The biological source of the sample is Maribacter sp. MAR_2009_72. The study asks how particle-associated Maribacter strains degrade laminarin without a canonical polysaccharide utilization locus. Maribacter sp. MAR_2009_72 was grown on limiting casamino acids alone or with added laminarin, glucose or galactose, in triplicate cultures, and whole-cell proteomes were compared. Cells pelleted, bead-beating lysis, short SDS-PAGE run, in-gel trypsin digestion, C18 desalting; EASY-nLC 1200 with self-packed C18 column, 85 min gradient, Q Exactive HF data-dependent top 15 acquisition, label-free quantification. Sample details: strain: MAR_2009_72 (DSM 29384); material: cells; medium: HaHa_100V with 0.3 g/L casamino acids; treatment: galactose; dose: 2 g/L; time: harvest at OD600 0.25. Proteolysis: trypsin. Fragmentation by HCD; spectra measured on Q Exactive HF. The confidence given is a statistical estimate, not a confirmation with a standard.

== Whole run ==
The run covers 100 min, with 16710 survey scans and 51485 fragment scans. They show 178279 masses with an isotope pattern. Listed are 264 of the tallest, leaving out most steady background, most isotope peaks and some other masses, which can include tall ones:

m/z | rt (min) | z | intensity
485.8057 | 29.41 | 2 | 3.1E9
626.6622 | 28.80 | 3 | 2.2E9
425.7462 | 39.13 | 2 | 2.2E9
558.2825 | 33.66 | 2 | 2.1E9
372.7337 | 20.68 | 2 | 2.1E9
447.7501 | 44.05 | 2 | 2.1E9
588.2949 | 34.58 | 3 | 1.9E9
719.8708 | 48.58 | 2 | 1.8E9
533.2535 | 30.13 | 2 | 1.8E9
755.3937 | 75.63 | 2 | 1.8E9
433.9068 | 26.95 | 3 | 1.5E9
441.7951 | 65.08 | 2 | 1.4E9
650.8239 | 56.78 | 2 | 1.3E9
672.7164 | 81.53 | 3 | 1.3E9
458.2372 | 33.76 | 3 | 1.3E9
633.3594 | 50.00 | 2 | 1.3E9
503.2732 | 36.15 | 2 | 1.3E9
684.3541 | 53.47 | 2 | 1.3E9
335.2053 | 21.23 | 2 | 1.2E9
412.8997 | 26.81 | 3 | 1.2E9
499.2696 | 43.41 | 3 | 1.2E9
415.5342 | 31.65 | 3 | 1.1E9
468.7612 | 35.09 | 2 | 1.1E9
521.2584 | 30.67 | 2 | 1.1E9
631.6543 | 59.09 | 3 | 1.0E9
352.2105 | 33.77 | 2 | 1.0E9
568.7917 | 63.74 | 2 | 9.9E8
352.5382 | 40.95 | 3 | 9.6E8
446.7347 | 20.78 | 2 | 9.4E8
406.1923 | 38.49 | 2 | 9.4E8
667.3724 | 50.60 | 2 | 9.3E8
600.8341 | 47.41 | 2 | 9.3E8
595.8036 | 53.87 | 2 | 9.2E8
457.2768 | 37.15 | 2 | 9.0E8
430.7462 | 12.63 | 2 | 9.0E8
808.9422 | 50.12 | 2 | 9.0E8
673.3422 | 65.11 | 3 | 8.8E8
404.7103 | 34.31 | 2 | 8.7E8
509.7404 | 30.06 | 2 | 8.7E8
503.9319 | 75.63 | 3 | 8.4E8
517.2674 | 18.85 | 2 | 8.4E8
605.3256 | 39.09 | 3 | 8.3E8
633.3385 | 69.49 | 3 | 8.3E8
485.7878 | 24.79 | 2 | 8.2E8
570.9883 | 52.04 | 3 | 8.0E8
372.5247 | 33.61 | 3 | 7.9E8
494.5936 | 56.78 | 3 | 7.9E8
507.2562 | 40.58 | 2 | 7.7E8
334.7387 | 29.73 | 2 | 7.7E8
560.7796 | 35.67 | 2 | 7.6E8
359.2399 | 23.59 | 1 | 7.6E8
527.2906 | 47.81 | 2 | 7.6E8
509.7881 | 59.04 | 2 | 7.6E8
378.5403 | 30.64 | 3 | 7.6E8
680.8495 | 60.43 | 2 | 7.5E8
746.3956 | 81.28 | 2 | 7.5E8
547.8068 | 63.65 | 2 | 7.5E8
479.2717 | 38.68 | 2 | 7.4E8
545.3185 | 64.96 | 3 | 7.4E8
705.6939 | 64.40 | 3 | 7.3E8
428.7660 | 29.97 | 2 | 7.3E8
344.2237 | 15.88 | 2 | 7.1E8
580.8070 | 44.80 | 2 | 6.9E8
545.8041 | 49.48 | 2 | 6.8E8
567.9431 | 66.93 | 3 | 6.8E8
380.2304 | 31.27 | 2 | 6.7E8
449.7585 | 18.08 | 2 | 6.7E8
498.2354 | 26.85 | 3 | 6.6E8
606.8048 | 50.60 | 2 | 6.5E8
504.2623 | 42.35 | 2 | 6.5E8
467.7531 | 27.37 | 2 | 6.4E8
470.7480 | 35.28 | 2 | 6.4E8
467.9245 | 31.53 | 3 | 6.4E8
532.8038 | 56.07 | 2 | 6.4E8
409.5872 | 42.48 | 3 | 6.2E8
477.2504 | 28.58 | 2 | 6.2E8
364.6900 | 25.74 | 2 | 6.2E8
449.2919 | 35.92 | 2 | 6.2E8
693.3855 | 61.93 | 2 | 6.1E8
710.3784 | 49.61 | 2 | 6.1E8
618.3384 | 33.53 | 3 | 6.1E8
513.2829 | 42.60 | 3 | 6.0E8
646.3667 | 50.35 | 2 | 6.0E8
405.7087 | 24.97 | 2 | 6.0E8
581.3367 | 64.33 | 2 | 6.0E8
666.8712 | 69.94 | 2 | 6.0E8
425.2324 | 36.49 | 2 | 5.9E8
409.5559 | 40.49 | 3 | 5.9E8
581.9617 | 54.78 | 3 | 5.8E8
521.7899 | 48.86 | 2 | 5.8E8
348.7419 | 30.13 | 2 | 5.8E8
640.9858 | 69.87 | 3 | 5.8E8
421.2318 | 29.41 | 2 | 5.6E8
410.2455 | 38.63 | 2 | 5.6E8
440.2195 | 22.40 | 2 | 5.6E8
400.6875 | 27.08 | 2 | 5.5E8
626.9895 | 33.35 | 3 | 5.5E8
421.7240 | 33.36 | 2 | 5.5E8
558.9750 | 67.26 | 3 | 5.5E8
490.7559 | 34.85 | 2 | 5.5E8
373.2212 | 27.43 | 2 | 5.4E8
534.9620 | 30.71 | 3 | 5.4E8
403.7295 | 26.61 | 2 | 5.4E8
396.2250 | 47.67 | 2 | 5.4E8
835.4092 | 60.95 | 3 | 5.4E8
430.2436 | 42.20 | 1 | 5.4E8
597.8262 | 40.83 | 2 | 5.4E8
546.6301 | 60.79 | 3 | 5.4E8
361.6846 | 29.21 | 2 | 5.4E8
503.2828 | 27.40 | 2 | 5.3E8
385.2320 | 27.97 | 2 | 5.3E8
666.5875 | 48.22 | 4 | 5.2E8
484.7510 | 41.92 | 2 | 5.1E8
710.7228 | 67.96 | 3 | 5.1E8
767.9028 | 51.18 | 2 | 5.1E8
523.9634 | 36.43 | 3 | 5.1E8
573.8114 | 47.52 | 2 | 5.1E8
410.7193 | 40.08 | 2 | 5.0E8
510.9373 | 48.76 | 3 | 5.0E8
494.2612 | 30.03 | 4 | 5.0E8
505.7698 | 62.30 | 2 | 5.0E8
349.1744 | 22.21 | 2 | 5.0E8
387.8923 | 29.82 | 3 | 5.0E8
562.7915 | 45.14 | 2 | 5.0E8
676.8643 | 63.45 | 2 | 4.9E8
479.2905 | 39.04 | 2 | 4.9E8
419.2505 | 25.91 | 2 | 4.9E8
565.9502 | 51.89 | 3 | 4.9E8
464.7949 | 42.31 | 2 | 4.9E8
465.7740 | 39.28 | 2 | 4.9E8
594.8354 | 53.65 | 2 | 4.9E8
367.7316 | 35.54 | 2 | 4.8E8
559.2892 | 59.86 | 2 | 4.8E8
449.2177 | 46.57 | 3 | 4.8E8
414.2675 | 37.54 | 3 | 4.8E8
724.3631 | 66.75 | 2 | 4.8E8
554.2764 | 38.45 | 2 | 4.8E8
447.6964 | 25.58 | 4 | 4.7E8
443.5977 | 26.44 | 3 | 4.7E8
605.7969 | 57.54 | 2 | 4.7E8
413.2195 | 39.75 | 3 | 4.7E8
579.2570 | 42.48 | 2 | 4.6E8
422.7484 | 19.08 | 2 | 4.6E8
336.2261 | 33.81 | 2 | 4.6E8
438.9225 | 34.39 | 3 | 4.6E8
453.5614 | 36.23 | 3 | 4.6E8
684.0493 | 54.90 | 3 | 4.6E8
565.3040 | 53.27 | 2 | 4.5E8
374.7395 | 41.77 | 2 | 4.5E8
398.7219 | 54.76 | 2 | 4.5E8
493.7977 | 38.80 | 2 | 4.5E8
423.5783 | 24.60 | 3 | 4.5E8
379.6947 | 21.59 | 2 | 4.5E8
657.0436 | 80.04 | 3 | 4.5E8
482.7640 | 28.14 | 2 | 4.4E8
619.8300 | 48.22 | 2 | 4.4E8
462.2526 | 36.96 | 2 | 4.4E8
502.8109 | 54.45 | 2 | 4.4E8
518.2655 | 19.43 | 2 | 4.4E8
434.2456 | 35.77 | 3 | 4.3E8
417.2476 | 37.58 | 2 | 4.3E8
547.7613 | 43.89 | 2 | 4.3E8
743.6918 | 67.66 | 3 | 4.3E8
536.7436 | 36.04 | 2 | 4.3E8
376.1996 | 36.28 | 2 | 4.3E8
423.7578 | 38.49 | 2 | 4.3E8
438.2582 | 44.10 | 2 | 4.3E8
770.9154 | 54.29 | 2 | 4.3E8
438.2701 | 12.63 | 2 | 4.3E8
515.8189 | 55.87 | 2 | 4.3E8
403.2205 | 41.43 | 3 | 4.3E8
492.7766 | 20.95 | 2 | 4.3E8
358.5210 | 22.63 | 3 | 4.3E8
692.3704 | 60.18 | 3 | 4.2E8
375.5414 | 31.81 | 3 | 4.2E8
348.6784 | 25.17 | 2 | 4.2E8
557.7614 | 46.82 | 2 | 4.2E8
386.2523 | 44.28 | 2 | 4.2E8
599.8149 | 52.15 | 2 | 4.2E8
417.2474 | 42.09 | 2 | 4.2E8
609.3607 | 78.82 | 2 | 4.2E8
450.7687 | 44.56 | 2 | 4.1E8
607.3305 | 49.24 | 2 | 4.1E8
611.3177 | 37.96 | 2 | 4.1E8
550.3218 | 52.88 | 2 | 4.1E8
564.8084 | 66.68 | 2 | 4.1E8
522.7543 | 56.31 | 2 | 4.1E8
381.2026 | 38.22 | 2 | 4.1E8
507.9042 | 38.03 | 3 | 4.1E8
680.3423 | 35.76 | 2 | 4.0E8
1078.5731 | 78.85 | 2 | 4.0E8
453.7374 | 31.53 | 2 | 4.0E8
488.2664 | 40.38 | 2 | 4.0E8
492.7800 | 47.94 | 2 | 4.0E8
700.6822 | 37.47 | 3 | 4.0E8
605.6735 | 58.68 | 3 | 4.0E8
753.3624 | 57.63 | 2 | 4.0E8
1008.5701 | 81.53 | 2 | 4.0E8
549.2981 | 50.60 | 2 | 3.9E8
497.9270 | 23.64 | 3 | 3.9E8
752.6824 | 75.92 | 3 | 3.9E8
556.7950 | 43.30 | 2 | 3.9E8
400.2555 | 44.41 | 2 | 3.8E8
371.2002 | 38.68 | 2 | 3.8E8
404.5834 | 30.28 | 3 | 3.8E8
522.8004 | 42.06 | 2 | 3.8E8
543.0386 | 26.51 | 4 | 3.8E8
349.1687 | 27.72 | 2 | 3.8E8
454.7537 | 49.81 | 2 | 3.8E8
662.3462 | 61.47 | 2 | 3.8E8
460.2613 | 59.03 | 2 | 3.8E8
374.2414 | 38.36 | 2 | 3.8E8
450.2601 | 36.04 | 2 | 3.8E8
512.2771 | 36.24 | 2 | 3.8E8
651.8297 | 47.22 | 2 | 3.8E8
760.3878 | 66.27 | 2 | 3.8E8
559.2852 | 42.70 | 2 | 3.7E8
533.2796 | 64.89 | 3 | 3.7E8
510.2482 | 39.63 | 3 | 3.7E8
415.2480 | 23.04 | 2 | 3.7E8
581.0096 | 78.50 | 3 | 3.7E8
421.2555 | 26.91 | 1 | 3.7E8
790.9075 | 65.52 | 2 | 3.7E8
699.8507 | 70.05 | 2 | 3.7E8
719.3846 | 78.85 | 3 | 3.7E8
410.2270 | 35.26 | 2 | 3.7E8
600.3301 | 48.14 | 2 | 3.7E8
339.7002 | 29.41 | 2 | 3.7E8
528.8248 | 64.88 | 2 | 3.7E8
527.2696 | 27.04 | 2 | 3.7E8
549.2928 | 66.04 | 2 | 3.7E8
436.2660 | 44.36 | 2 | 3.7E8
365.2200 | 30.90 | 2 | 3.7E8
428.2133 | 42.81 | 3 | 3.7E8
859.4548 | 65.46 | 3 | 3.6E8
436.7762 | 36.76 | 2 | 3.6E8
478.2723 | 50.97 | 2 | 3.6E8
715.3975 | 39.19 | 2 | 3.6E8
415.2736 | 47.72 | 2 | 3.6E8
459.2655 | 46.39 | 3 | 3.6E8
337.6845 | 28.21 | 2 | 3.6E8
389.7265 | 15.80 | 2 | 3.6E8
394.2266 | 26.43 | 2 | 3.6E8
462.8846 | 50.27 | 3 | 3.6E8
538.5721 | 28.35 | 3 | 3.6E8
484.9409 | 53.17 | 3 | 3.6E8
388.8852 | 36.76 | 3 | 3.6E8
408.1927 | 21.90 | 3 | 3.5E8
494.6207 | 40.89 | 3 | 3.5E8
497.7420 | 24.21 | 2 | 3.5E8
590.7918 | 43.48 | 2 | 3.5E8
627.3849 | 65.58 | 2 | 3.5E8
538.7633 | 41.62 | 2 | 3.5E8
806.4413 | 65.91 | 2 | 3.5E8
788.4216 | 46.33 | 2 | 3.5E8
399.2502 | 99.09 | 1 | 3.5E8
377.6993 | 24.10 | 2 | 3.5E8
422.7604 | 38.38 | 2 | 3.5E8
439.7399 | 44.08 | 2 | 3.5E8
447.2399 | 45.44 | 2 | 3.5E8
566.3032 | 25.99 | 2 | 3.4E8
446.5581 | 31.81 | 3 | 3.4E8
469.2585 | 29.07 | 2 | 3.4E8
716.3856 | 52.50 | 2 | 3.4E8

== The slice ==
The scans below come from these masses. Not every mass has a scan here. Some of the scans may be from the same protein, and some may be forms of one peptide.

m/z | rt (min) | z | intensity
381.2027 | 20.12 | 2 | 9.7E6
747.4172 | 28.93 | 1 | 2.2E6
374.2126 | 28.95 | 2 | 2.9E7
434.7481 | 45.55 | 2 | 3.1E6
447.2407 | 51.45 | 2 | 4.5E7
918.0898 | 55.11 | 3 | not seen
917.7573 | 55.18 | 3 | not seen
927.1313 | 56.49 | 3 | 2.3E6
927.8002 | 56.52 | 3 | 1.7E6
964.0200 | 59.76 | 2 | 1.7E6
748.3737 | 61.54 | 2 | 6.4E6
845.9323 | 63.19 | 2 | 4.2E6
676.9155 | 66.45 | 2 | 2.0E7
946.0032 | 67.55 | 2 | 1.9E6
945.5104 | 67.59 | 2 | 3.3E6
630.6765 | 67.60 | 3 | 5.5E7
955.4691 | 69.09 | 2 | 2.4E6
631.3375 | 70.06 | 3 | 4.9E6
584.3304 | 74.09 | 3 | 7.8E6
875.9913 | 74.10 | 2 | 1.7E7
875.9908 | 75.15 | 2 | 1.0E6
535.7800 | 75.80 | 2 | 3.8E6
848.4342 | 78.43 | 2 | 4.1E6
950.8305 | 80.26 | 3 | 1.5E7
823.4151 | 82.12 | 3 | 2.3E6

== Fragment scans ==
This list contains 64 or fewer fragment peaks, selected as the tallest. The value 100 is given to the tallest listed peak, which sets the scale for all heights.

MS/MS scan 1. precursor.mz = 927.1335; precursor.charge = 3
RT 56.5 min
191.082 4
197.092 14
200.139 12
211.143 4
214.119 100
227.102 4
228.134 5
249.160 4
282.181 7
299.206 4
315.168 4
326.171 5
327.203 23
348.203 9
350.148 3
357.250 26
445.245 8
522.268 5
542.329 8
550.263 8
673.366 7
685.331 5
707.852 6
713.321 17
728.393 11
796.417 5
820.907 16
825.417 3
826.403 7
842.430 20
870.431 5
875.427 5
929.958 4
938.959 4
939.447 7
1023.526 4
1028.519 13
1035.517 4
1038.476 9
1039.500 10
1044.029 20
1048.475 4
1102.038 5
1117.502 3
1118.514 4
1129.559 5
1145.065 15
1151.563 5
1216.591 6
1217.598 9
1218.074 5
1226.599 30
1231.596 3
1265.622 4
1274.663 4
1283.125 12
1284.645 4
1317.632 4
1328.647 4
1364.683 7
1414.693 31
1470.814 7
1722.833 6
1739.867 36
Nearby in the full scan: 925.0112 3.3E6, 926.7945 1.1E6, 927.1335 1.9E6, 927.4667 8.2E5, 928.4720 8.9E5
Sequence: VNIYSDPLHPEVPTSTWNGEGQPIK picked at isotope +1 - 99%
Identified fragments: 197.09 (b2-NH3+), 200.14 (internal-NI-CO), 211.14 (internal-PL), 214.12 (b2+), 227.10 (internal-PE), 228.13 (internal-NI), 299.21 (a3+), 326.17 (internal-DPL), 327.20 (b3+), 348.20 (internal-PLH), 357.25 (y3+), 542.33 (y5+), 673.37 (internal-PLHPEV), 707.85 (y13++), 728.39 (y7+), 825.42 (b15++), 842.43 (y8+), 870.43 (y16++), 929.96 (y17-H2O++), 938.96 (y17++), 1028.52 (y9+), 1035.52 (y19-NH3++), 1039.50 (b9+), 1044.03 (y19++), 1129.56 (y10+), 1145.07 (y21++), 1216.59 (y11+), 1217.60 (y22-H2O++), 1218.07 (y22-NH3++), 1226.60 (y22++), 1265.62 (b11+), 1283.13 (y23++), 1317.63 (y12+), 1364.68 (b12+), 1414.69 (y13+), 1722.83 (y16-NH3+), 1739.87 (y16+)

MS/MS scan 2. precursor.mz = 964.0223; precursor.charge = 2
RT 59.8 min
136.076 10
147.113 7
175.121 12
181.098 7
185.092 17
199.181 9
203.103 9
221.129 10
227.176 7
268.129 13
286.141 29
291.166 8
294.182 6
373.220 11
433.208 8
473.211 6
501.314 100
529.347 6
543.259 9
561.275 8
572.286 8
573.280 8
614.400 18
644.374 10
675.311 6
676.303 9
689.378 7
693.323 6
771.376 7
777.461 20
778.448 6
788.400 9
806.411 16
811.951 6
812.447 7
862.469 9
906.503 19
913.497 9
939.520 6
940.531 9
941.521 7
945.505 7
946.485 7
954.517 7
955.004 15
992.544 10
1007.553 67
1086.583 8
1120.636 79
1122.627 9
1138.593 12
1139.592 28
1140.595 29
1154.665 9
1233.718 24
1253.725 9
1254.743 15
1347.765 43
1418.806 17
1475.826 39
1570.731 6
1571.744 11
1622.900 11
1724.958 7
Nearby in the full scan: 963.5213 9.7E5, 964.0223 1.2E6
Sequence: TTTFGANIITEYIPTRK picked at isotope +1 - 99%
Identified fragments: 136.08 (imm(Y)), 147.11 (y1+), 185.09 (b2-H2O+), 199.18 (internal-II-CO), 203.10 (b2+), 227.18 (internal-II), 286.14 (b3-H2O+), 433.21 (b4-H2O+), 501.31 (y4+), 561.28 (b6-H2O+), 614.40 (y5+), 675.31 (b7-H2O+), 676.30 (b7-NH3+), 693.32 (b7+), 777.46 (y6+), 788.40 (b8-H2O+), 806.41 (b8+), 811.95 (y14++), 812.45 (y14++ isotope), 862.47 (y15++), 906.50 (y7+), 954.52 (precursor-H2O++), 955.00 (precursor-NH3++), 1007.55 (y8+), 1120.64 (y9+), 1233.72 (y10+), 1347.77 (y11+), 1418.81 (y12+), 1475.83 (y13+), 1622.90 (y14+)

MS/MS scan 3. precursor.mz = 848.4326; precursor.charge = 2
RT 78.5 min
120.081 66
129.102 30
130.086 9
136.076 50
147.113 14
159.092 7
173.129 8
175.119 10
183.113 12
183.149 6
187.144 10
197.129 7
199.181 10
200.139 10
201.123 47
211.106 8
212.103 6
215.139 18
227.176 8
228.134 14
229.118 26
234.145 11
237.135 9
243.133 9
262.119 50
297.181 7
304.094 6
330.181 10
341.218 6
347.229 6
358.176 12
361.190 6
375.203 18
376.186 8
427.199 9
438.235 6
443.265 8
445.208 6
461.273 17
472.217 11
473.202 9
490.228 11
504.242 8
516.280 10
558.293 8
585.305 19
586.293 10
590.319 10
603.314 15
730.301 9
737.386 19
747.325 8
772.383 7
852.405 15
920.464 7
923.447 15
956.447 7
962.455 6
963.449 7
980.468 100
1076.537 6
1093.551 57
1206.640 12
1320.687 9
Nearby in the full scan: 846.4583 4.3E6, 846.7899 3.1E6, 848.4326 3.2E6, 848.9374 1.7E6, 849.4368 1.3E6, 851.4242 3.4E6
Sequence: EVFNLLGADFENLSK - 99%
Identified fragments: 120.08 (imm(F)), 129.10 (y1-H2O+), 130.09 (y1-NH3+), 147.11 (y1+), 199.18 (internal-LL-CO), 200.14 (internal-NL-CO), 201.12 (a2+), 211.11 (b2-H2O+), 227.18 (internal-LL), 228.13 (internal-NL), 229.12 (b2+), 234.15 (y2+), 262.12 (internal-FN), 341.22 (internal-NLL), 347.23 (y3+), 358.18 (b3-H2O+), 375.20 (internal-FNL), 376.19 (b3+), 443.27 (y4-H2O+), 461.27 (y4+), 472.22 (b4-H2O+), 473.20 (b4-NH3+), 490.23 (b4+), 504.24 (internal-FENL), 585.31 (b5-H2O+), 586.29 (b5-NH3+), 590.32 (y5+), 603.31 (b5+), 737.39 (y6+), 852.41 (y7+), 923.45 (y8+), 962.46 (y9-H2O+), 963.45 (y9-NH3+), 980.47 (y9+), 1093.55 (y10+), 1206.64 (y11+), 1320.69 (y12+)

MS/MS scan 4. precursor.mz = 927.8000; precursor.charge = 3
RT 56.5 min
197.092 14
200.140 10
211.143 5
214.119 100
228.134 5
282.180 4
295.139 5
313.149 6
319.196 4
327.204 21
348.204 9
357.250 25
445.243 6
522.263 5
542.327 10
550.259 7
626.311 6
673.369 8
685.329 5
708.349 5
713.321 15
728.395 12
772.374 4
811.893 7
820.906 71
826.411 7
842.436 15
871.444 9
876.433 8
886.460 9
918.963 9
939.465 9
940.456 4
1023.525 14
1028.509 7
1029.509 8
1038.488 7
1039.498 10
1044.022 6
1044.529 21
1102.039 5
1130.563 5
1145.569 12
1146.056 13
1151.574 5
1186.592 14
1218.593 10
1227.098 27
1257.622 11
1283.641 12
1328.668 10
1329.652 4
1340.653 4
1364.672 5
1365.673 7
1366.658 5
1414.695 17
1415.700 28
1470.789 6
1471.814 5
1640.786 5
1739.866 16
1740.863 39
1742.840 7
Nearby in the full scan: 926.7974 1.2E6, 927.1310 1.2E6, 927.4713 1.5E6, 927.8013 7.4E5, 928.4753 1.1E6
Sequence: VNIYSDPLHPEVPTSTWN[Deamidated]GEGQPIK picked at isotope +2 - 90%
Identified fragments: 197.09 (b2-NH3+), 200.14 (internal-NI-CO), 214.12 (b2+), 228.13 (internal-NI), 327.20 (b3+), 348.20 (internal-PLH), 357.25 (y3+), 542.33 (y5+), 673.37 (internal-PLHPEV), 708.35 (y13++), 728.40 (y7+), 826.41 (y8-NH3+), 939.47 (y17++), 1029.51 (y9+), 1044.53 (y19++), 1102.04 (y20++), 1130.56 (y10+), 1145.57 (y21++), 1218.59 (y22-NH3++), 1227.10 (y22++), 1283.64 (y23++), 1340.65 (y24++), 1364.67 (b12+), 1365.67 (b12+ isotope), 1415.70 (y13+), 1740.86 (y16+)

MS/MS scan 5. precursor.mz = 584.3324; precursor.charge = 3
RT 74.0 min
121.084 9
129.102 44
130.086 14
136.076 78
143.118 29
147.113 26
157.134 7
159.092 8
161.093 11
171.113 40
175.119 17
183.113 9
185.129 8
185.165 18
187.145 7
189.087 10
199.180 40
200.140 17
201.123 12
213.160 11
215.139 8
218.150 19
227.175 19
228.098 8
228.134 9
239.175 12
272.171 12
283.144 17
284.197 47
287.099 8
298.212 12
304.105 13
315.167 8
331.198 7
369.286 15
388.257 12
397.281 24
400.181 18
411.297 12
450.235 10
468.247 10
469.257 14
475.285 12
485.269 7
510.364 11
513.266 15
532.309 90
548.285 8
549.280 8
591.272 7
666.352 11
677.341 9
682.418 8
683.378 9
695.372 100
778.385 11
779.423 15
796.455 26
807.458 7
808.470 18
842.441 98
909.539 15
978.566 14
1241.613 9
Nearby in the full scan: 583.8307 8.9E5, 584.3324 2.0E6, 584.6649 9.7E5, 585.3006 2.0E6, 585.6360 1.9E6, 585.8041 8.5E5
Sequence: VALILGDNIFYGSGLAK - 99%
Identified fragments: 129.10 (y1-H2O+), 130.09 (y1-NH3+), 136.08 (imm(Y)), 143.12 (a2+), 147.11 (y1+), 157.13 (internal-AL-CO), 171.11 (b2+), 185.13 (internal-AL), 199.18 (internal-LI-CO), 200.14 (y2-H2O+), 201.12 (y2-NH3+), 218.15 (y2+), 227.18 (internal-LI), 228.13 (internal-NI), 284.20 (b3+), 287.10 (internal-GDN), 298.21 (internal-ALI), 315.17 (internal-GSGL), 369.29 (a4+), 388.26 (y4+), 397.28 (b4+), 400.18 (internal-LGDN), 411.30 (internal-ALIL), 469.26 (y9-H2O++), 475.29 (y5+), 510.36 (b5+), 532.31 (y6+), 682.42 (b7+), 695.37 (y7+), 779.42 (b8-NH3+), 796.46 (b8+), 842.44 (y8+), 909.54 (b9+), 1241.61 (y12+)

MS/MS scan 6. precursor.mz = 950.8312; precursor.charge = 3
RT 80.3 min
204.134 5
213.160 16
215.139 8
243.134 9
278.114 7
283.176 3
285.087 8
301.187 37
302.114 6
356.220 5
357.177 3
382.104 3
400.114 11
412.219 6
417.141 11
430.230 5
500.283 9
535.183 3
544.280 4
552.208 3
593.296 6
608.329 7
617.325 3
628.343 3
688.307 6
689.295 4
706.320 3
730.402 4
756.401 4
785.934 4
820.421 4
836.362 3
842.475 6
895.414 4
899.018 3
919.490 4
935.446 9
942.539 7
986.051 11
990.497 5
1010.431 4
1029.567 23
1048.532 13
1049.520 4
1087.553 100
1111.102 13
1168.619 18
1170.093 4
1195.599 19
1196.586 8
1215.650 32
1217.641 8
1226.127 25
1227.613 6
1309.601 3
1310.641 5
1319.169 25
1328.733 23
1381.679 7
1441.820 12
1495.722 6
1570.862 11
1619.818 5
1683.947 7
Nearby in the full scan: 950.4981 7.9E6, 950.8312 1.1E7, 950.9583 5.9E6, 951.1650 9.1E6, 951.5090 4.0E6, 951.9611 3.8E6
Sequence: LVWDDYSSSLLEIIKPAYQQPIDR picked at isotope +1 - 99%
Identified fragments: 213.16 (b2+), 215.14 (internal-LE-CO), 243.13 (internal-LE), 302.11 (internal-WD), 356.22 (internal-LLE), 417.14 (internal-WDD), 500.28 (y4+), 544.28 (y9++), 608.33 (y10++), 628.34 (y5+), 756.40 (y6+), 785.93 (y13++), 842.48 (y14++), 899.02 (y15++), 942.54 (y16++), 986.05 (y17++), 990.50 (y8+), 1029.57 (y18++), 1087.55 (y9+), 1111.10 (y19++), 1168.62 (y20++), 1215.65 (y10+), 1226.13 (y21++), 1310.64 (y22-NH3++), 1319.17 (y22++), 1328.73 (y11+), 1441.82 (y12+), 1570.86 (y13+), 1683.95 (y14+)

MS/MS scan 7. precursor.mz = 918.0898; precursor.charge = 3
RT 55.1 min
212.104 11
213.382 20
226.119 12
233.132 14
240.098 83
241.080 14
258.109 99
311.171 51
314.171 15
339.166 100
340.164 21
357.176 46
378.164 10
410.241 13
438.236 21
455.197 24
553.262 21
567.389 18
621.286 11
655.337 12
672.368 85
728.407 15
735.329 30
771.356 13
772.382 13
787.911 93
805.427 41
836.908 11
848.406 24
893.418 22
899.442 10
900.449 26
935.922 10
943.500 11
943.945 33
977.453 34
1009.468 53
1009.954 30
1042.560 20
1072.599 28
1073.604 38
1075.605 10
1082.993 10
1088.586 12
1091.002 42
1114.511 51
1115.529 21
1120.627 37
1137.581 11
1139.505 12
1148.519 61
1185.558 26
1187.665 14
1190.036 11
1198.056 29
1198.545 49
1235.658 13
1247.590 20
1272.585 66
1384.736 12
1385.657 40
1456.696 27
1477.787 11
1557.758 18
Sequence: EQVVDYMTNNTALSAHEINTETDR picked at isotope +1 - 99%
Identified fragments: 240.10 (b2-H2O+), 241.08 (b2-NH3+), 258.11 (b2+), 314.17 (internal-VVD), 339.17 (b3-H2O+), 357.18 (b3+), 378.16 (internal-VDY), 438.24 (b4-H2O+), 553.26 (b5-H2O+), 621.29 (y5+), 735.33 (y6+), 848.41 (y7+), 893.42 (y16++), 943.95 (y17++), 977.45 (y8+), 1009.47 (y18++), 1091.00 (y19++), 1114.51 (y9+), 1139.51 (y20-H2O++), 1148.52 (y20++), 1185.56 (y10+), 1198.06 (y21++), 1247.59 (y22++), 1272.59 (y11+), 1385.66 (y12+), 1456.70 (y13+), 1557.76 (y14+)

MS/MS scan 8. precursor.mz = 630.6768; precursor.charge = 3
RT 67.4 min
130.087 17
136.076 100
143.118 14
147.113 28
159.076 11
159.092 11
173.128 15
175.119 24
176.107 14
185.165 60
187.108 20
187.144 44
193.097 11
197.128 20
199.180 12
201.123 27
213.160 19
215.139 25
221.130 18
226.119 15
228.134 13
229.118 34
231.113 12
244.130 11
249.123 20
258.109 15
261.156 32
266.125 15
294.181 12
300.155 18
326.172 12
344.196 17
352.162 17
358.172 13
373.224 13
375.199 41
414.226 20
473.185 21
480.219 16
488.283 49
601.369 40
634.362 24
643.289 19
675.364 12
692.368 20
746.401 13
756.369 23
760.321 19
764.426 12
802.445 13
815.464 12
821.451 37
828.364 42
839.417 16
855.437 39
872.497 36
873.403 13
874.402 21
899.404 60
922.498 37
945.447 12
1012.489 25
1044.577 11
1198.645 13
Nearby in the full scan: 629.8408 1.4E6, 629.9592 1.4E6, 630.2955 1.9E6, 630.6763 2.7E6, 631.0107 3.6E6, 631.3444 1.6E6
Sequence: VLDVHQYLTGYLLNNK - 99%
Identified fragments: 130.09 (y1-NH3+), 136.08 (imm(Y)), 147.11 (y1+), 185.17 (a2+), 213.16 (b2+), 244.13 (y2-NH3+), 261.16 (y2+), 352.16 (internal-DVH), 358.17 (y3-NH3+), 375.20 (y3+), 480.22 (internal-DVHQ), 488.28 (y4+), 601.37 (y5+), 692.37 (b6+), 764.43 (y6+), 821.45 (y7+), 855.44 (b7+), 922.50 (y8+), 1198.65 (y10+)

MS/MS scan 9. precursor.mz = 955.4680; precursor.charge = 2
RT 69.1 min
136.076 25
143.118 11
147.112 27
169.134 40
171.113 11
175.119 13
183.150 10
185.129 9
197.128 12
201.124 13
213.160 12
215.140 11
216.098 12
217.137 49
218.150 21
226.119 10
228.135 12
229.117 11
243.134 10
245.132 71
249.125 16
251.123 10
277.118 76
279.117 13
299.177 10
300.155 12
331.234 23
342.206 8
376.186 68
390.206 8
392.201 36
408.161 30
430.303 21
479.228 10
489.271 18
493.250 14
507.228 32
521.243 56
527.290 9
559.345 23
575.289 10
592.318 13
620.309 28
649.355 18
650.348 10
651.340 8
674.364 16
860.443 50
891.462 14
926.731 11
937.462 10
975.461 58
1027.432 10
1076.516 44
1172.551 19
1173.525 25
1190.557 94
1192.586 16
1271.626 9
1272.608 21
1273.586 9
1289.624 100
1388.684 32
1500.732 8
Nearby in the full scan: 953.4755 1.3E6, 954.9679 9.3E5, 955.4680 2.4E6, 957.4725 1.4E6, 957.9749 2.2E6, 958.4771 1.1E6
Sequence: LMFEVVNTN[Deamidated]GEDEVLAK picked at isotope +1 - 90%
Identified fragments: 147.11 (y1+), 185.13 (internal-LA), 201.12 (y2-NH3+), 213.16 (internal-VL), 216.10 (internal-NT), 217.14 (a2+), 218.15 (y2+), 229.12 (internal-EV), 245.13 (b2+), 249.13 (internal-FE-CO), 251.12 (internal-MF-CO), 277.12 (internal-FE), 279.12 (internal-MF), 331.23 (y3+), 376.19 (internal-FEV), 392.20 (b3+), 408.16 (internal-MFE), 430.30 (y4+), 479.23 (y9-H2O++), 493.25 (a4+), 507.23 (internal-MFEV), 521.24 (b4+), 559.35 (y5+), 592.32 (a5+), 620.31 (b5+), 674.36 (y6+), 860.44 (y8+), 975.46 (y9+), 1076.52 (y10+), 1172.55 (y11-H2O+), 1173.53 (y11-NH3+), 1190.56 (y11+), 1271.63 (y12-H2O+), 1272.61 (y12-NH3+), 1289.62 (y12+), 1388.68 (y13+)

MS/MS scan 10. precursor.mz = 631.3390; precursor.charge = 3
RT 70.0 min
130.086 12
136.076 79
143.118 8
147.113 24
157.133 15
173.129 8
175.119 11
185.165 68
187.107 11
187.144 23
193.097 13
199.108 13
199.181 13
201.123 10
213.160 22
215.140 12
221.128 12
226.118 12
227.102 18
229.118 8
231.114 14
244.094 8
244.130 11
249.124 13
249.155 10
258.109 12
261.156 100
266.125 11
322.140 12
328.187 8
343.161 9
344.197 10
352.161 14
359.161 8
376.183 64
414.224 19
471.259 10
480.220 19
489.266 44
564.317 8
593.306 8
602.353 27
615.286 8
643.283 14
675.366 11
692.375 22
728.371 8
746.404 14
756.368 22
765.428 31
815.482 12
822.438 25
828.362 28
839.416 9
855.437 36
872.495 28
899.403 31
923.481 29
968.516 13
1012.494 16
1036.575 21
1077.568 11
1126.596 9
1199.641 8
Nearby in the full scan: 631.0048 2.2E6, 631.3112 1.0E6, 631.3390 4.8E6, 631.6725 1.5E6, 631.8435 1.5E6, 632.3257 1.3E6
Sequence: VLDVHQYLTGYLLN[Deamidated]NK picked at isotope +1 - 85%
Identified fragments: 130.09 (y1-NH3+), 136.08 (imm(Y)), 147.11 (y1+), 185.17 (a2+), 187.14 (internal-LT-CO), 201.12 (internal-LD-CO), 213.16 (b2+), 215.14 (internal-LT), 229.12 (internal-LD), 244.13 (y2-NH3+), 261.16 (y2+), 266.13 (internal-HQ), 322.14 (internal-TGY), 328.19 (b3+), 343.16 (internal-LN[Deamidated]N), 352.16 (internal-DVH), 359.16 (y3-NH3+), 376.18 (y3+), 471.26 (y4-H2O+), 480.22 (internal-DVHQ), 489.27 (y4+), 564.32 (b5+), 602.35 (y5+), 692.38 (b6+), 765.43 (y6+), 822.44 (y7+), 855.44 (b7+), 923.48 (y8+), 968.52 (b8+), 1036.58 (y9+), 1126.60 (b10+), 1199.64 (y10+)

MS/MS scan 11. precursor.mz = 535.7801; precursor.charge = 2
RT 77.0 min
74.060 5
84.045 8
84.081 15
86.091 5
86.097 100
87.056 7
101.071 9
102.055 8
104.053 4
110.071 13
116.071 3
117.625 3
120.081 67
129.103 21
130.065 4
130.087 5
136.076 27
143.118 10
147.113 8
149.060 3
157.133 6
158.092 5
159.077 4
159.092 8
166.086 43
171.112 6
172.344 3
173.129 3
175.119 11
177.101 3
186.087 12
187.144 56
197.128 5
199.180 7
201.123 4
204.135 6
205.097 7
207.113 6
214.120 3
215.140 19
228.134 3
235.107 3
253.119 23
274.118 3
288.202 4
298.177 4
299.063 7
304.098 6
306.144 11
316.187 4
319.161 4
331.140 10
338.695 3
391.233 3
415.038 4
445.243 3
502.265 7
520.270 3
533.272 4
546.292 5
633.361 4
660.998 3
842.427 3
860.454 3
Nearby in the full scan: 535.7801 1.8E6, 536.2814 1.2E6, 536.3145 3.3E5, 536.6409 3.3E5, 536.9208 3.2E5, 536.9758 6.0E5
Sequence: TITFGINASF - 99%
Identified fragments: 74.06 (a1+), 86.10 (imm(L/I)), 87.06 (imm(N)), 120.08 (imm(F)), 143.12 (internal-GI-CO), 158.09 (internal-NA-CO), 159.08 (internal-AS), 166.09 (y1+), 171.11 (internal-GI), 177.10 (internal-FG-CO), 186.09 (internal-NA), 187.14 (a2+), 197.13 (b2-H2O+), 205.10 (internal-FG), 215.14 (b2+), 228.13 (internal-IN), 235.11 (y2-H2O+), 253.12 (y2+), 298.18 (b3-H2O+), 306.14 (y3-H2O+), 316.19 (b3+), 445.24 (b4-H2O+), 502.27 (b5-H2O+), 533.27 (y5-H2O+), 633.36 (b6+)

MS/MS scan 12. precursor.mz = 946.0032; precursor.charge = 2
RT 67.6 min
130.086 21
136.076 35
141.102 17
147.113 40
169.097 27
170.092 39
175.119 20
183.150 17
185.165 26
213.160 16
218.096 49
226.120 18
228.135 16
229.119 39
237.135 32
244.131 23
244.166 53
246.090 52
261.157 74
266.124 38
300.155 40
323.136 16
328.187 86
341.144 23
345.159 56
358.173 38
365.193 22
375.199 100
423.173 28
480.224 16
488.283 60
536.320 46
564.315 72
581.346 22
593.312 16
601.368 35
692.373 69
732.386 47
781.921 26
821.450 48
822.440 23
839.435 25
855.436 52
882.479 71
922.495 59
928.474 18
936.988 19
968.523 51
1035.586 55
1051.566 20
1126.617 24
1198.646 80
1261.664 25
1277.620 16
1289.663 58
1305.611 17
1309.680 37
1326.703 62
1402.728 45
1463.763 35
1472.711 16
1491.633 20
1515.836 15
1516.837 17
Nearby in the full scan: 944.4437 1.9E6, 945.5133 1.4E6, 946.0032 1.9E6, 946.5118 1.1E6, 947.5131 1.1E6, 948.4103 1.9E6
Sequence: VLDVHQYLTGYLLNNK picked at isotope +1 - 90%
Identified fragments: 130.09 (y1-NH3+), 136.08 (imm(Y)), 147.11 (y1+), 185.17 (a2+), 213.16 (b2+), 228.14 (internal-LN), 229.12 (internal-LD), 237.14 (internal-VH), 244.13 (y2-NH3+), 261.16 (y2+), 266.12 (internal-HQ), 328.19 (b3+), 358.17 (y3-NH3+), 365.19 (internal-VHQ), 375.20 (y3+), 488.28 (y4+), 536.32 (a5+), 564.32 (b5+), 601.37 (y5+), 692.37 (b6+), 732.39 (y12++), 781.92 (y13++), 821.45 (y7+), 839.44 (y14++), 855.44 (b7+), 922.50 (y8+), 968.52 (b8+), 1035.59 (y9+), 1051.57 (b9-H2O+), 1198.65 (y10+), 1261.66 (a11+), 1289.66 (b11+), 1309.68 (y11-NH3+), 1326.70 (y11+), 1402.73 (b12+), 1463.76 (y12+)

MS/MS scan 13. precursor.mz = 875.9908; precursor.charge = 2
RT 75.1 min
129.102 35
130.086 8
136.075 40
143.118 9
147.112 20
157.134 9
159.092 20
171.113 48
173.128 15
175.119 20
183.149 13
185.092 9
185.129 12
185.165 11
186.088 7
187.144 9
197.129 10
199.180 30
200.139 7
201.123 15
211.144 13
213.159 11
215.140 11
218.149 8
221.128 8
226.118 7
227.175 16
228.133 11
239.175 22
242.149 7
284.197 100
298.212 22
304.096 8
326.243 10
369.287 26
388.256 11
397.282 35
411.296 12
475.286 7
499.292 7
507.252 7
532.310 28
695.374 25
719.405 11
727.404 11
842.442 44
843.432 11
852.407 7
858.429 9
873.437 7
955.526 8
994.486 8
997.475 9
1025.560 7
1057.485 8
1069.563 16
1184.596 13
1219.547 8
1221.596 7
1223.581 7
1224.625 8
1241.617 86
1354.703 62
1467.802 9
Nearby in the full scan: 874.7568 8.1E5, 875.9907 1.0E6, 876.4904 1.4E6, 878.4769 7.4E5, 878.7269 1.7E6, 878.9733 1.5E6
The same neutral mass as scan 5, in a different charge state. Recurring here: that scan's y1+, y2+, y4+, y5+, y6+, y7+, y8+ and y12+.
Sequence: VALILGDNIFYGSGLAK - 99%
Identified fragments: 129.10 (y1-H2O+), 130.09 (y1-NH3+), 136.08 (imm(Y)), 143.12 (a2+), 147.11 (y1+), 157.13 (internal-AL-CO), 171.11 (b2+), 185.13 (internal-AL), 199.18 (internal-LI-CO), 200.14 (y2-H2O+), 201.12 (y2-NH3+), 218.15 (y2+), 227.18 (internal-LI), 228.13 (internal-NI), 242.15 (internal-GLA), 284.20 (b3+), 298.21 (internal-ALI), 369.29 (a4+), 388.26 (y4+), 397.28 (b4+), 411.30 (internal-ALIL), 475.29 (y5+), 532.31 (y6+), 695.37 (y7+), 842.44 (y8+), 955.53 (y9+), 1069.56 (y10+), 1184.60 (y11+), 1241.62 (y12+), 1354.70 (y13+)

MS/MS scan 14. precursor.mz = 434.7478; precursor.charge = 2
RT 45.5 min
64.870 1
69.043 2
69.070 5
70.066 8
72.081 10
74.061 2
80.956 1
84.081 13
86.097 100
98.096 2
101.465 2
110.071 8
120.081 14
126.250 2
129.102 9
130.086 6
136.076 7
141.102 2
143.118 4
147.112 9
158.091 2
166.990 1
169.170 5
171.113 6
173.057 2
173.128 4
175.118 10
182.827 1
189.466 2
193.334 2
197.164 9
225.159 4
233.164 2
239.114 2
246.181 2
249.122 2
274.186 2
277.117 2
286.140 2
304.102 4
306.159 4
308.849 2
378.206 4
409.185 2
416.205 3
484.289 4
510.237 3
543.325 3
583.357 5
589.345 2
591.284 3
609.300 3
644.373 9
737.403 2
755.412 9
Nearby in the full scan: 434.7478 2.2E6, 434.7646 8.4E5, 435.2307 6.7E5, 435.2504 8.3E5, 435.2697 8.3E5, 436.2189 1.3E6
Sequence: IGDVHTVK - 98%
Identified fragments: 72.08 (imm(V)), 74.06 (imm(T)), 84.08 (imm(K-NH3)), 86.10 (imm(L/I)), 110.07 (imm(H)), 129.10 (y1-H2O+), 130.09 (y1-NH3+), 143.12 (a2+), 147.11 (y1+), 171.11 (b2+), 173.06 (internal-GD), 239.11 (internal-HT), 246.18 (y2+), 286.14 (b3+), 378.21 (y7++), 409.19 (internal-GDVH), 484.29 (y4+), 583.36 (y5+), 737.40 (y7-H2O+), 755.41 (y7+)

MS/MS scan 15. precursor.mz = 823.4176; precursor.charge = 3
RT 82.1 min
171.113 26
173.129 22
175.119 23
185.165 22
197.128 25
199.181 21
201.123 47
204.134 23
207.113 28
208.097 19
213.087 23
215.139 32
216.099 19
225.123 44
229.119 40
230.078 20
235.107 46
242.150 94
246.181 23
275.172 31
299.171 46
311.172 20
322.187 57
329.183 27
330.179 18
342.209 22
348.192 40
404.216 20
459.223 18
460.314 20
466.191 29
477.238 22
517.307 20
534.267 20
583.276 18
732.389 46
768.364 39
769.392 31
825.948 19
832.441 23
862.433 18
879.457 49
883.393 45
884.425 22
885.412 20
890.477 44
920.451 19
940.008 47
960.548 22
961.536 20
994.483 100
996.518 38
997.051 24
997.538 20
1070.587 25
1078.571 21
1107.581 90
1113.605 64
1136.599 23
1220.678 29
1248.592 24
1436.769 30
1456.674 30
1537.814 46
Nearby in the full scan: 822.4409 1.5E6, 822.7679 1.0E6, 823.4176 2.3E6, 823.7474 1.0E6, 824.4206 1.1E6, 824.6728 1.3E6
Sequence: SATGYVNNLVNDLLDFSQLEAGK - 90%
Identified fragments: 204.13 (y2+), 275.17 (y3+), 311.17 (internal-SQL-H2O), 329.18 (internal-SQL), 404.22 (y4+), 517.31 (y5+), 732.39 (y7+), 862.43 (y8-NH3+), 879.46 (y8+), 920.45 (b9+), 994.48 (y9+), 1107.58 (y10+), 1248.59 (b12+)

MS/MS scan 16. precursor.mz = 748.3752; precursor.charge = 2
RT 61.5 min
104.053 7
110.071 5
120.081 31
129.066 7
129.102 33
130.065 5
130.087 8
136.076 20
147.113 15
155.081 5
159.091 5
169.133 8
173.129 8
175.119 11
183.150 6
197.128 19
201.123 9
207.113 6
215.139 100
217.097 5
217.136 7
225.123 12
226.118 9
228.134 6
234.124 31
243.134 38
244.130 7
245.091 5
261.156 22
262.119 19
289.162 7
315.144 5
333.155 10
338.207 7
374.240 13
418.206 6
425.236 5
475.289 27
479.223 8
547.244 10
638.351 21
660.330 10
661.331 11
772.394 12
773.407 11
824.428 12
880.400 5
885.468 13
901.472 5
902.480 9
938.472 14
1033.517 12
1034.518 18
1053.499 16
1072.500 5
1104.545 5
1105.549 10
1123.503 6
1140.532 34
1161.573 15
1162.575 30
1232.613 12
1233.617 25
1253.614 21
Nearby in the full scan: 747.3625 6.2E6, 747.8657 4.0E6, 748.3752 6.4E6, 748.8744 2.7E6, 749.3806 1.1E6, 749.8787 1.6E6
Sequence: EILSDNWYTLNK - 99%
Protein: GDP-mannose pyrophosphatase (CJ263_16945, A0A223V8X9, Maribacter cobaltidurans)
Identified fragments: 129.10 (y1-H2O+), 130.09 (y1-NH3+), 136.08 (imm(Y)), 147.11 (y1+), 159.09 (imm(W)), 173.13 (internal-LS-CO), 201.12 (internal-LS), 215.14 (a2+), 225.12 (b2-H2O+), 228.13 (internal-LN), 243.13 (b2+), 244.13 (y2-NH3+), 261.16 (y2+), 338.21 (b3-H2O+), 374.24 (y3+), 425.24 (b4-H2O+), 475.29 (y4+), 638.35 (y5+), 824.43 (y6+), 938.47 (y7+), 1053.50 (y8+), 1123.50 (y9-NH3+), 1140.53 (y9+), 1253.61 (y10+)

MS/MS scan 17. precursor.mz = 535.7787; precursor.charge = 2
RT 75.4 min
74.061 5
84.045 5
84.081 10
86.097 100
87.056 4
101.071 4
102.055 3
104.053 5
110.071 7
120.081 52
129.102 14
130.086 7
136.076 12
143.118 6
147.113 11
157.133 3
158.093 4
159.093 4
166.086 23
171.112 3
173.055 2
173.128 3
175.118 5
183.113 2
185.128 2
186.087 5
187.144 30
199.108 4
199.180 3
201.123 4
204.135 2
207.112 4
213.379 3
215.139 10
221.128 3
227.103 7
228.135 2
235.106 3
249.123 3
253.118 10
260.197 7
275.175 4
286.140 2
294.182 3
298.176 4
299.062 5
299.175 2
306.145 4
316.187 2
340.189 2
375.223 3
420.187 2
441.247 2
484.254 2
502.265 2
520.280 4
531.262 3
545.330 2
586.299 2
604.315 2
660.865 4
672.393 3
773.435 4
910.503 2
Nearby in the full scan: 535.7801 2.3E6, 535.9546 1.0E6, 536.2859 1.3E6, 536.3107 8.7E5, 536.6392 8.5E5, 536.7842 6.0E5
Same precursor as scan 11, but 2 min earlier. Recurring here: that scan's b2+, b3+, y1+ and y2+.
Sequence: TITFGINASF - 98%
Identified fragments: 74.06 (a1+), 86.10 (imm(L/I)), 87.06 (imm(N)), 120.08 (imm(F)), 143.12 (internal-GI-CO), 158.09 (internal-NA-CO), 166.09 (y1+), 171.11 (internal-GI), 186.09 (internal-NA), 187.14 (a2+), 215.14 (b2+), 221.13 (internal-TF-CO), 228.14 (internal-IN), 235.11 (y2-H2O+), 249.12 (internal-TF), 253.12 (y2+), 298.18 (b3-H2O+), 306.15 (y3-H2O+), 316.19 (b3+), 420.19 (y4-H2O+), 502.27 (b5-H2O+), 520.28 (b5+)

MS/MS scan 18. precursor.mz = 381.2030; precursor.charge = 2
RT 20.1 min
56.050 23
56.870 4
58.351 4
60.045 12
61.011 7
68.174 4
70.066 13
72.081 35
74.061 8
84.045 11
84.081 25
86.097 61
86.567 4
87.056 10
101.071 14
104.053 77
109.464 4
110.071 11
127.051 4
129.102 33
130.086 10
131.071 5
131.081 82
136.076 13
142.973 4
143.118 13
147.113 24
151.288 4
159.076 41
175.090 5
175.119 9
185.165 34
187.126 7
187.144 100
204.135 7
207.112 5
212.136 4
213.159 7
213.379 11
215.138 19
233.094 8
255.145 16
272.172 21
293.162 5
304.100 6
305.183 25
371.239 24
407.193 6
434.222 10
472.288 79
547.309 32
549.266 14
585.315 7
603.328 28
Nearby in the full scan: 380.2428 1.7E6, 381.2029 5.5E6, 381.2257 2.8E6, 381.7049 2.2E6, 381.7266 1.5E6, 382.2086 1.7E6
Sequence: SAMTVPR - 90%
Protein: Fructan beta-fructosidase (SAMN05192540_0668, A0A1H4JZW2, Maribacter dokdonensis)
Identified fragments: 60.05 (a1+), 70.07 (imm(P)), 72.08 (imm(V)), 74.06 (imm(T)), 104.05 (imm(M)), 131.08 (a2+), 159.08 (b2+), 175.12 (y1+), 233.09 (internal-MT), 255.15 (y2-NH3+), 272.17 (y2+), 293.16 (y5-H2O++), 371.24 (y3+), 472.29 (y4+), 585.32 (y5-H2O+), 603.33 (y5+)

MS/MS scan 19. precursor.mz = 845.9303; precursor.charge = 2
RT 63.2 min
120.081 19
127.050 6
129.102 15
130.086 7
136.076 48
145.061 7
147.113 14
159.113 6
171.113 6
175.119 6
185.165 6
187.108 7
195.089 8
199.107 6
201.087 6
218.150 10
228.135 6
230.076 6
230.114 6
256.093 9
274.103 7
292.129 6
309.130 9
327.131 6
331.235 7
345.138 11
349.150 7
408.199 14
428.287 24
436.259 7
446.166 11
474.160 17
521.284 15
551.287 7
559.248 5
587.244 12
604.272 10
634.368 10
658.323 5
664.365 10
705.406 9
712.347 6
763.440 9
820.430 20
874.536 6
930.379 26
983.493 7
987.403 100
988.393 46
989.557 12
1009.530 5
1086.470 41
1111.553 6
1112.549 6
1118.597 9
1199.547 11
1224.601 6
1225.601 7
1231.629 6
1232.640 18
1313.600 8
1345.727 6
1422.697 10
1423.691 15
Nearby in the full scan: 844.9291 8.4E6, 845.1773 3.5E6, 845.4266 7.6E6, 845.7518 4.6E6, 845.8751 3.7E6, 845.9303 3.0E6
Sequence: SVLENSEEDFIPLAK - 85%
Identified fragments: 120.08 (imm(F)), 129.10 (y1-H2O+), 130.09 (y1-NH3+), 147.11 (y1+), 159.11 (a2+), 187.11 (b2+), 218.15 (y2+), 331.24 (y3+), 428.29 (y4+)
Likely also present: GHNVILADYQPTSENMVIDFAAK (3+), giving 195.09 (b2+), 309.13 (b3+), 408.20 (b4+), 436.26 (y4+), 521.28 (b5+), 634.37 (b6+), 664.37 (y6+), 705.41 (b7+), 763.44 (y7+), 820.43 (b8+), 983.49 (b9+), 1111.55 (b10+), 1224.60 (y11+), 1422.70 (y13+)

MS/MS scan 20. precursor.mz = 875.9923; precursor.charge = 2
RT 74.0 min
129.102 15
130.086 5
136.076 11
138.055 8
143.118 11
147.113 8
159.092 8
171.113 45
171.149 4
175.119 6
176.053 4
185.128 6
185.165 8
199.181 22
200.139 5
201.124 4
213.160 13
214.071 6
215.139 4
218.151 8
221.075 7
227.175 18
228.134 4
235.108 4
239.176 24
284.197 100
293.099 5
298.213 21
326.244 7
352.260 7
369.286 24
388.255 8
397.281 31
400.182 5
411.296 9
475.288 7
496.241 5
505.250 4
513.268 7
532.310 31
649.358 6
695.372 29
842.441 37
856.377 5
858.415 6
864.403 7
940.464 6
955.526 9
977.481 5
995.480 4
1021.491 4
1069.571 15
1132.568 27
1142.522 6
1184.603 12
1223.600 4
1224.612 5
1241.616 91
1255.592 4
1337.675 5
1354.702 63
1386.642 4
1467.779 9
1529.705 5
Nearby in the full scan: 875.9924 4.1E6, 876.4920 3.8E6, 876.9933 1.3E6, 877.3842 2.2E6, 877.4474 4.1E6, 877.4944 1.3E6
Same precursor as scan 13. The peaks in common include that scan's y6+, y7+, y8+, y9+, y10+, y11+, y12+ and y13+.
Sequence: VALILGDNIFYGSGLAK - 99%
Identified fragments: 129.10 (y1-H2O+), 130.09 (y1-NH3+), 136.08 (imm(Y)), 143.12 (a2+), 147.11 (y1+), 171.11 (b2+), 185.13 (internal-AL), 199.18 (internal-LI-CO), 200.14 (y2-H2O+), 201.12 (y2-NH3+), 218.15 (y2+), 227.18 (internal-LI), 228.13 (internal-NI), 284.20 (b3+), 298.21 (internal-ALI), 369.29 (a4+), 388.26 (y4+), 397.28 (b4+), 400.18 (internal-LGDN), 411.30 (internal-ALIL), 475.29 (y5+), 532.31 (y6+), 695.37 (y7+), 842.44 (y8+), 955.53 (y9+), 1069.57 (y10+), 1184.60 (y11+), 1223.60 (y12-H2O+), 1224.61 (y12-H2O+ isotope), 1241.62 (y12+), 1337.68 (y13-NH3+), 1354.70 (y13+), 1467.78 (y14+)

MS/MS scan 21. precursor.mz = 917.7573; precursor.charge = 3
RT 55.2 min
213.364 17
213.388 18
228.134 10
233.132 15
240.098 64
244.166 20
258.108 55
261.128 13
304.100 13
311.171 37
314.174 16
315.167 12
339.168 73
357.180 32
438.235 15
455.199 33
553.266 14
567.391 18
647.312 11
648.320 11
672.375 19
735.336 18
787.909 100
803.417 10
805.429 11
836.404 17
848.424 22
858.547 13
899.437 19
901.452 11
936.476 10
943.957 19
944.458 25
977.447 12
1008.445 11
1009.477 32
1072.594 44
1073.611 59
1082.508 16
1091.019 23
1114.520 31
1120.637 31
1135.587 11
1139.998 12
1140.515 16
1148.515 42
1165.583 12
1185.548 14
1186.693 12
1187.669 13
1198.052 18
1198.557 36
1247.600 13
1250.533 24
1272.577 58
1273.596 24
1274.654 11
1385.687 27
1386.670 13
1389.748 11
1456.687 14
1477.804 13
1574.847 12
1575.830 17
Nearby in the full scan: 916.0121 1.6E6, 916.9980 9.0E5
Sequence: EQVVDYMTNNTALSAHEINTETDR - 99%
Identified fragments: 228.13 (internal-QV), 240.10 (b2-H2O+), 258.11 (b2+), 314.17 (internal-VVD), 339.17 (b3-H2O+), 357.18 (b3+), 438.24 (b4-H2O+), 553.27 (b5-H2O+), 735.34 (y6+), 836.40 (y15++), 848.42 (y7+), 943.96 (y17++), 944.46 (y17++ isotope), 977.45 (y8+), 1009.48 (y18++), 1082.51 (y19-NH3++), 1091.02 (y19++), 1114.52 (y9+), 1140.00 (y20-NH3++), 1148.52 (y20++), 1185.55 (y10+), 1198.05 (y21++), 1198.56 (y21++ isotope), 1247.60 (y22++), 1272.58 (y11+), 1385.69 (y12+), 1456.69 (y13+)

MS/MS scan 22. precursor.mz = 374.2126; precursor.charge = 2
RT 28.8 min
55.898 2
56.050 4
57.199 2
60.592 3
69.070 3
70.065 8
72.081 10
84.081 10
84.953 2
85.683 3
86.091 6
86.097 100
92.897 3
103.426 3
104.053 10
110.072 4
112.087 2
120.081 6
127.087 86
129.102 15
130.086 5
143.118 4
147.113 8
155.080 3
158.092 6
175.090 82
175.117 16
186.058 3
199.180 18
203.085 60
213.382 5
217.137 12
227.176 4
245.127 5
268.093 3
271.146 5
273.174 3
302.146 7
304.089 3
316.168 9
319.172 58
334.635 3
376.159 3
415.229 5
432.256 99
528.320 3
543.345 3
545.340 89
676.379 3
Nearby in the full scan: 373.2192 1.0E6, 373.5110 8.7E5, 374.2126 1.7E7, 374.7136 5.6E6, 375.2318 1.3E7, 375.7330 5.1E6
Sequence: AMILGSR - 85%
Protein: Riboflavin synthase (SAMN05192545_3508, A0ABY0UXY1, Maribacter dokdonensis)
Identified fragments: 86.10 (imm(L/I)), 104.05 (imm(M)), 112.09 (imm(R-NH3)), 158.09 (y1-NH3+), 175.09 (a2+), 175.12 (y1+), 199.18 (internal-IL-CO), 203.09 (b2+), 227.18 (internal-IL), 245.13 (y2-NH3+), 273.17 (y5++), 302.15 (y3-NH3+), 316.17 (b3+), 319.17 (y3+), 415.23 (y4-NH3+), 432.26 (y4+), 545.34 (y5+), 676.38 (y6+)

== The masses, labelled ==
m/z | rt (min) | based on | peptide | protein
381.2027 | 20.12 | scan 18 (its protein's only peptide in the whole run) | SAMTVPR | Fructan beta-fructosidase (A0A1H4JZW2) (rests on one peptide)
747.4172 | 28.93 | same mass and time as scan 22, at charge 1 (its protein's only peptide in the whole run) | AMILGSR | Riboflavin synthase (A0ABY0UXY1) (rests on one peptide)
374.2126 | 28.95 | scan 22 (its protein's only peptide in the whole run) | AMILGSR | Riboflavin synthase (A0ABY0UXY1) (rests on one peptide)
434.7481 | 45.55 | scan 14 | IGDVHTVK | -
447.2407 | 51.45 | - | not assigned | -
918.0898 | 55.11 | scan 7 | EQVVDYMTNNTALSAHEINTETDR picked at isotope +1 | -
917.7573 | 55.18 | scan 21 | EQVVDYMTNNTALSAHEINTETDR | -
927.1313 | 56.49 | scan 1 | VNIYSDPLHPEVPTSTWNGEGQPIK picked at isotope +1 | -
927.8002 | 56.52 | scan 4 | VNIYSDPLHPEVPTSTWN[Deamidated]GEGQPIK picked at isotope +2 | -
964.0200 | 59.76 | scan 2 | TTTFGANIITEYIPTRK picked at isotope +1 | -
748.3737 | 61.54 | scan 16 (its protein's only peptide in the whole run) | EILSDNWYTLNK | GDP-mannose pyrophosphatase (A0A223V8X9) (rests on one peptide)
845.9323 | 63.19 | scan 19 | SVLENSEEDFIPLAK | -
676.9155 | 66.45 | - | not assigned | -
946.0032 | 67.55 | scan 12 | VLDVHQYLTGYLLNNK picked at isotope +1 | -
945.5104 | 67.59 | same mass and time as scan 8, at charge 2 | VLDVHQYLTGYLLNNK | -
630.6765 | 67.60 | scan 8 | VLDVHQYLTGYLLNNK | -
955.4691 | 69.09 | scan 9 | LMFEVVNTN[Deamidated]GEDEVLAK picked at isotope +1 | -
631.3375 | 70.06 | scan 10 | VLDVHQYLTGYLLN[Deamidated]NK picked at isotope +1 | -
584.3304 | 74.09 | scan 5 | VALILGDNIFYGSGLAK | -
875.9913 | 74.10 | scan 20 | VALILGDNIFYGSGLAK | -
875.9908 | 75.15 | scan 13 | VALILGDNIFYGSGLAK | -
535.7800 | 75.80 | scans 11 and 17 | TITFGINASF | -
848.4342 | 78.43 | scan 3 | EVFNLLGADFENLSK | -
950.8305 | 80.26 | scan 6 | LVWDDYSSSLLEIIKPAYQQPIDR picked at isotope +1 | -
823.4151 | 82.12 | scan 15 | SATGYVNNLVNDLLDFSQLEAGK | -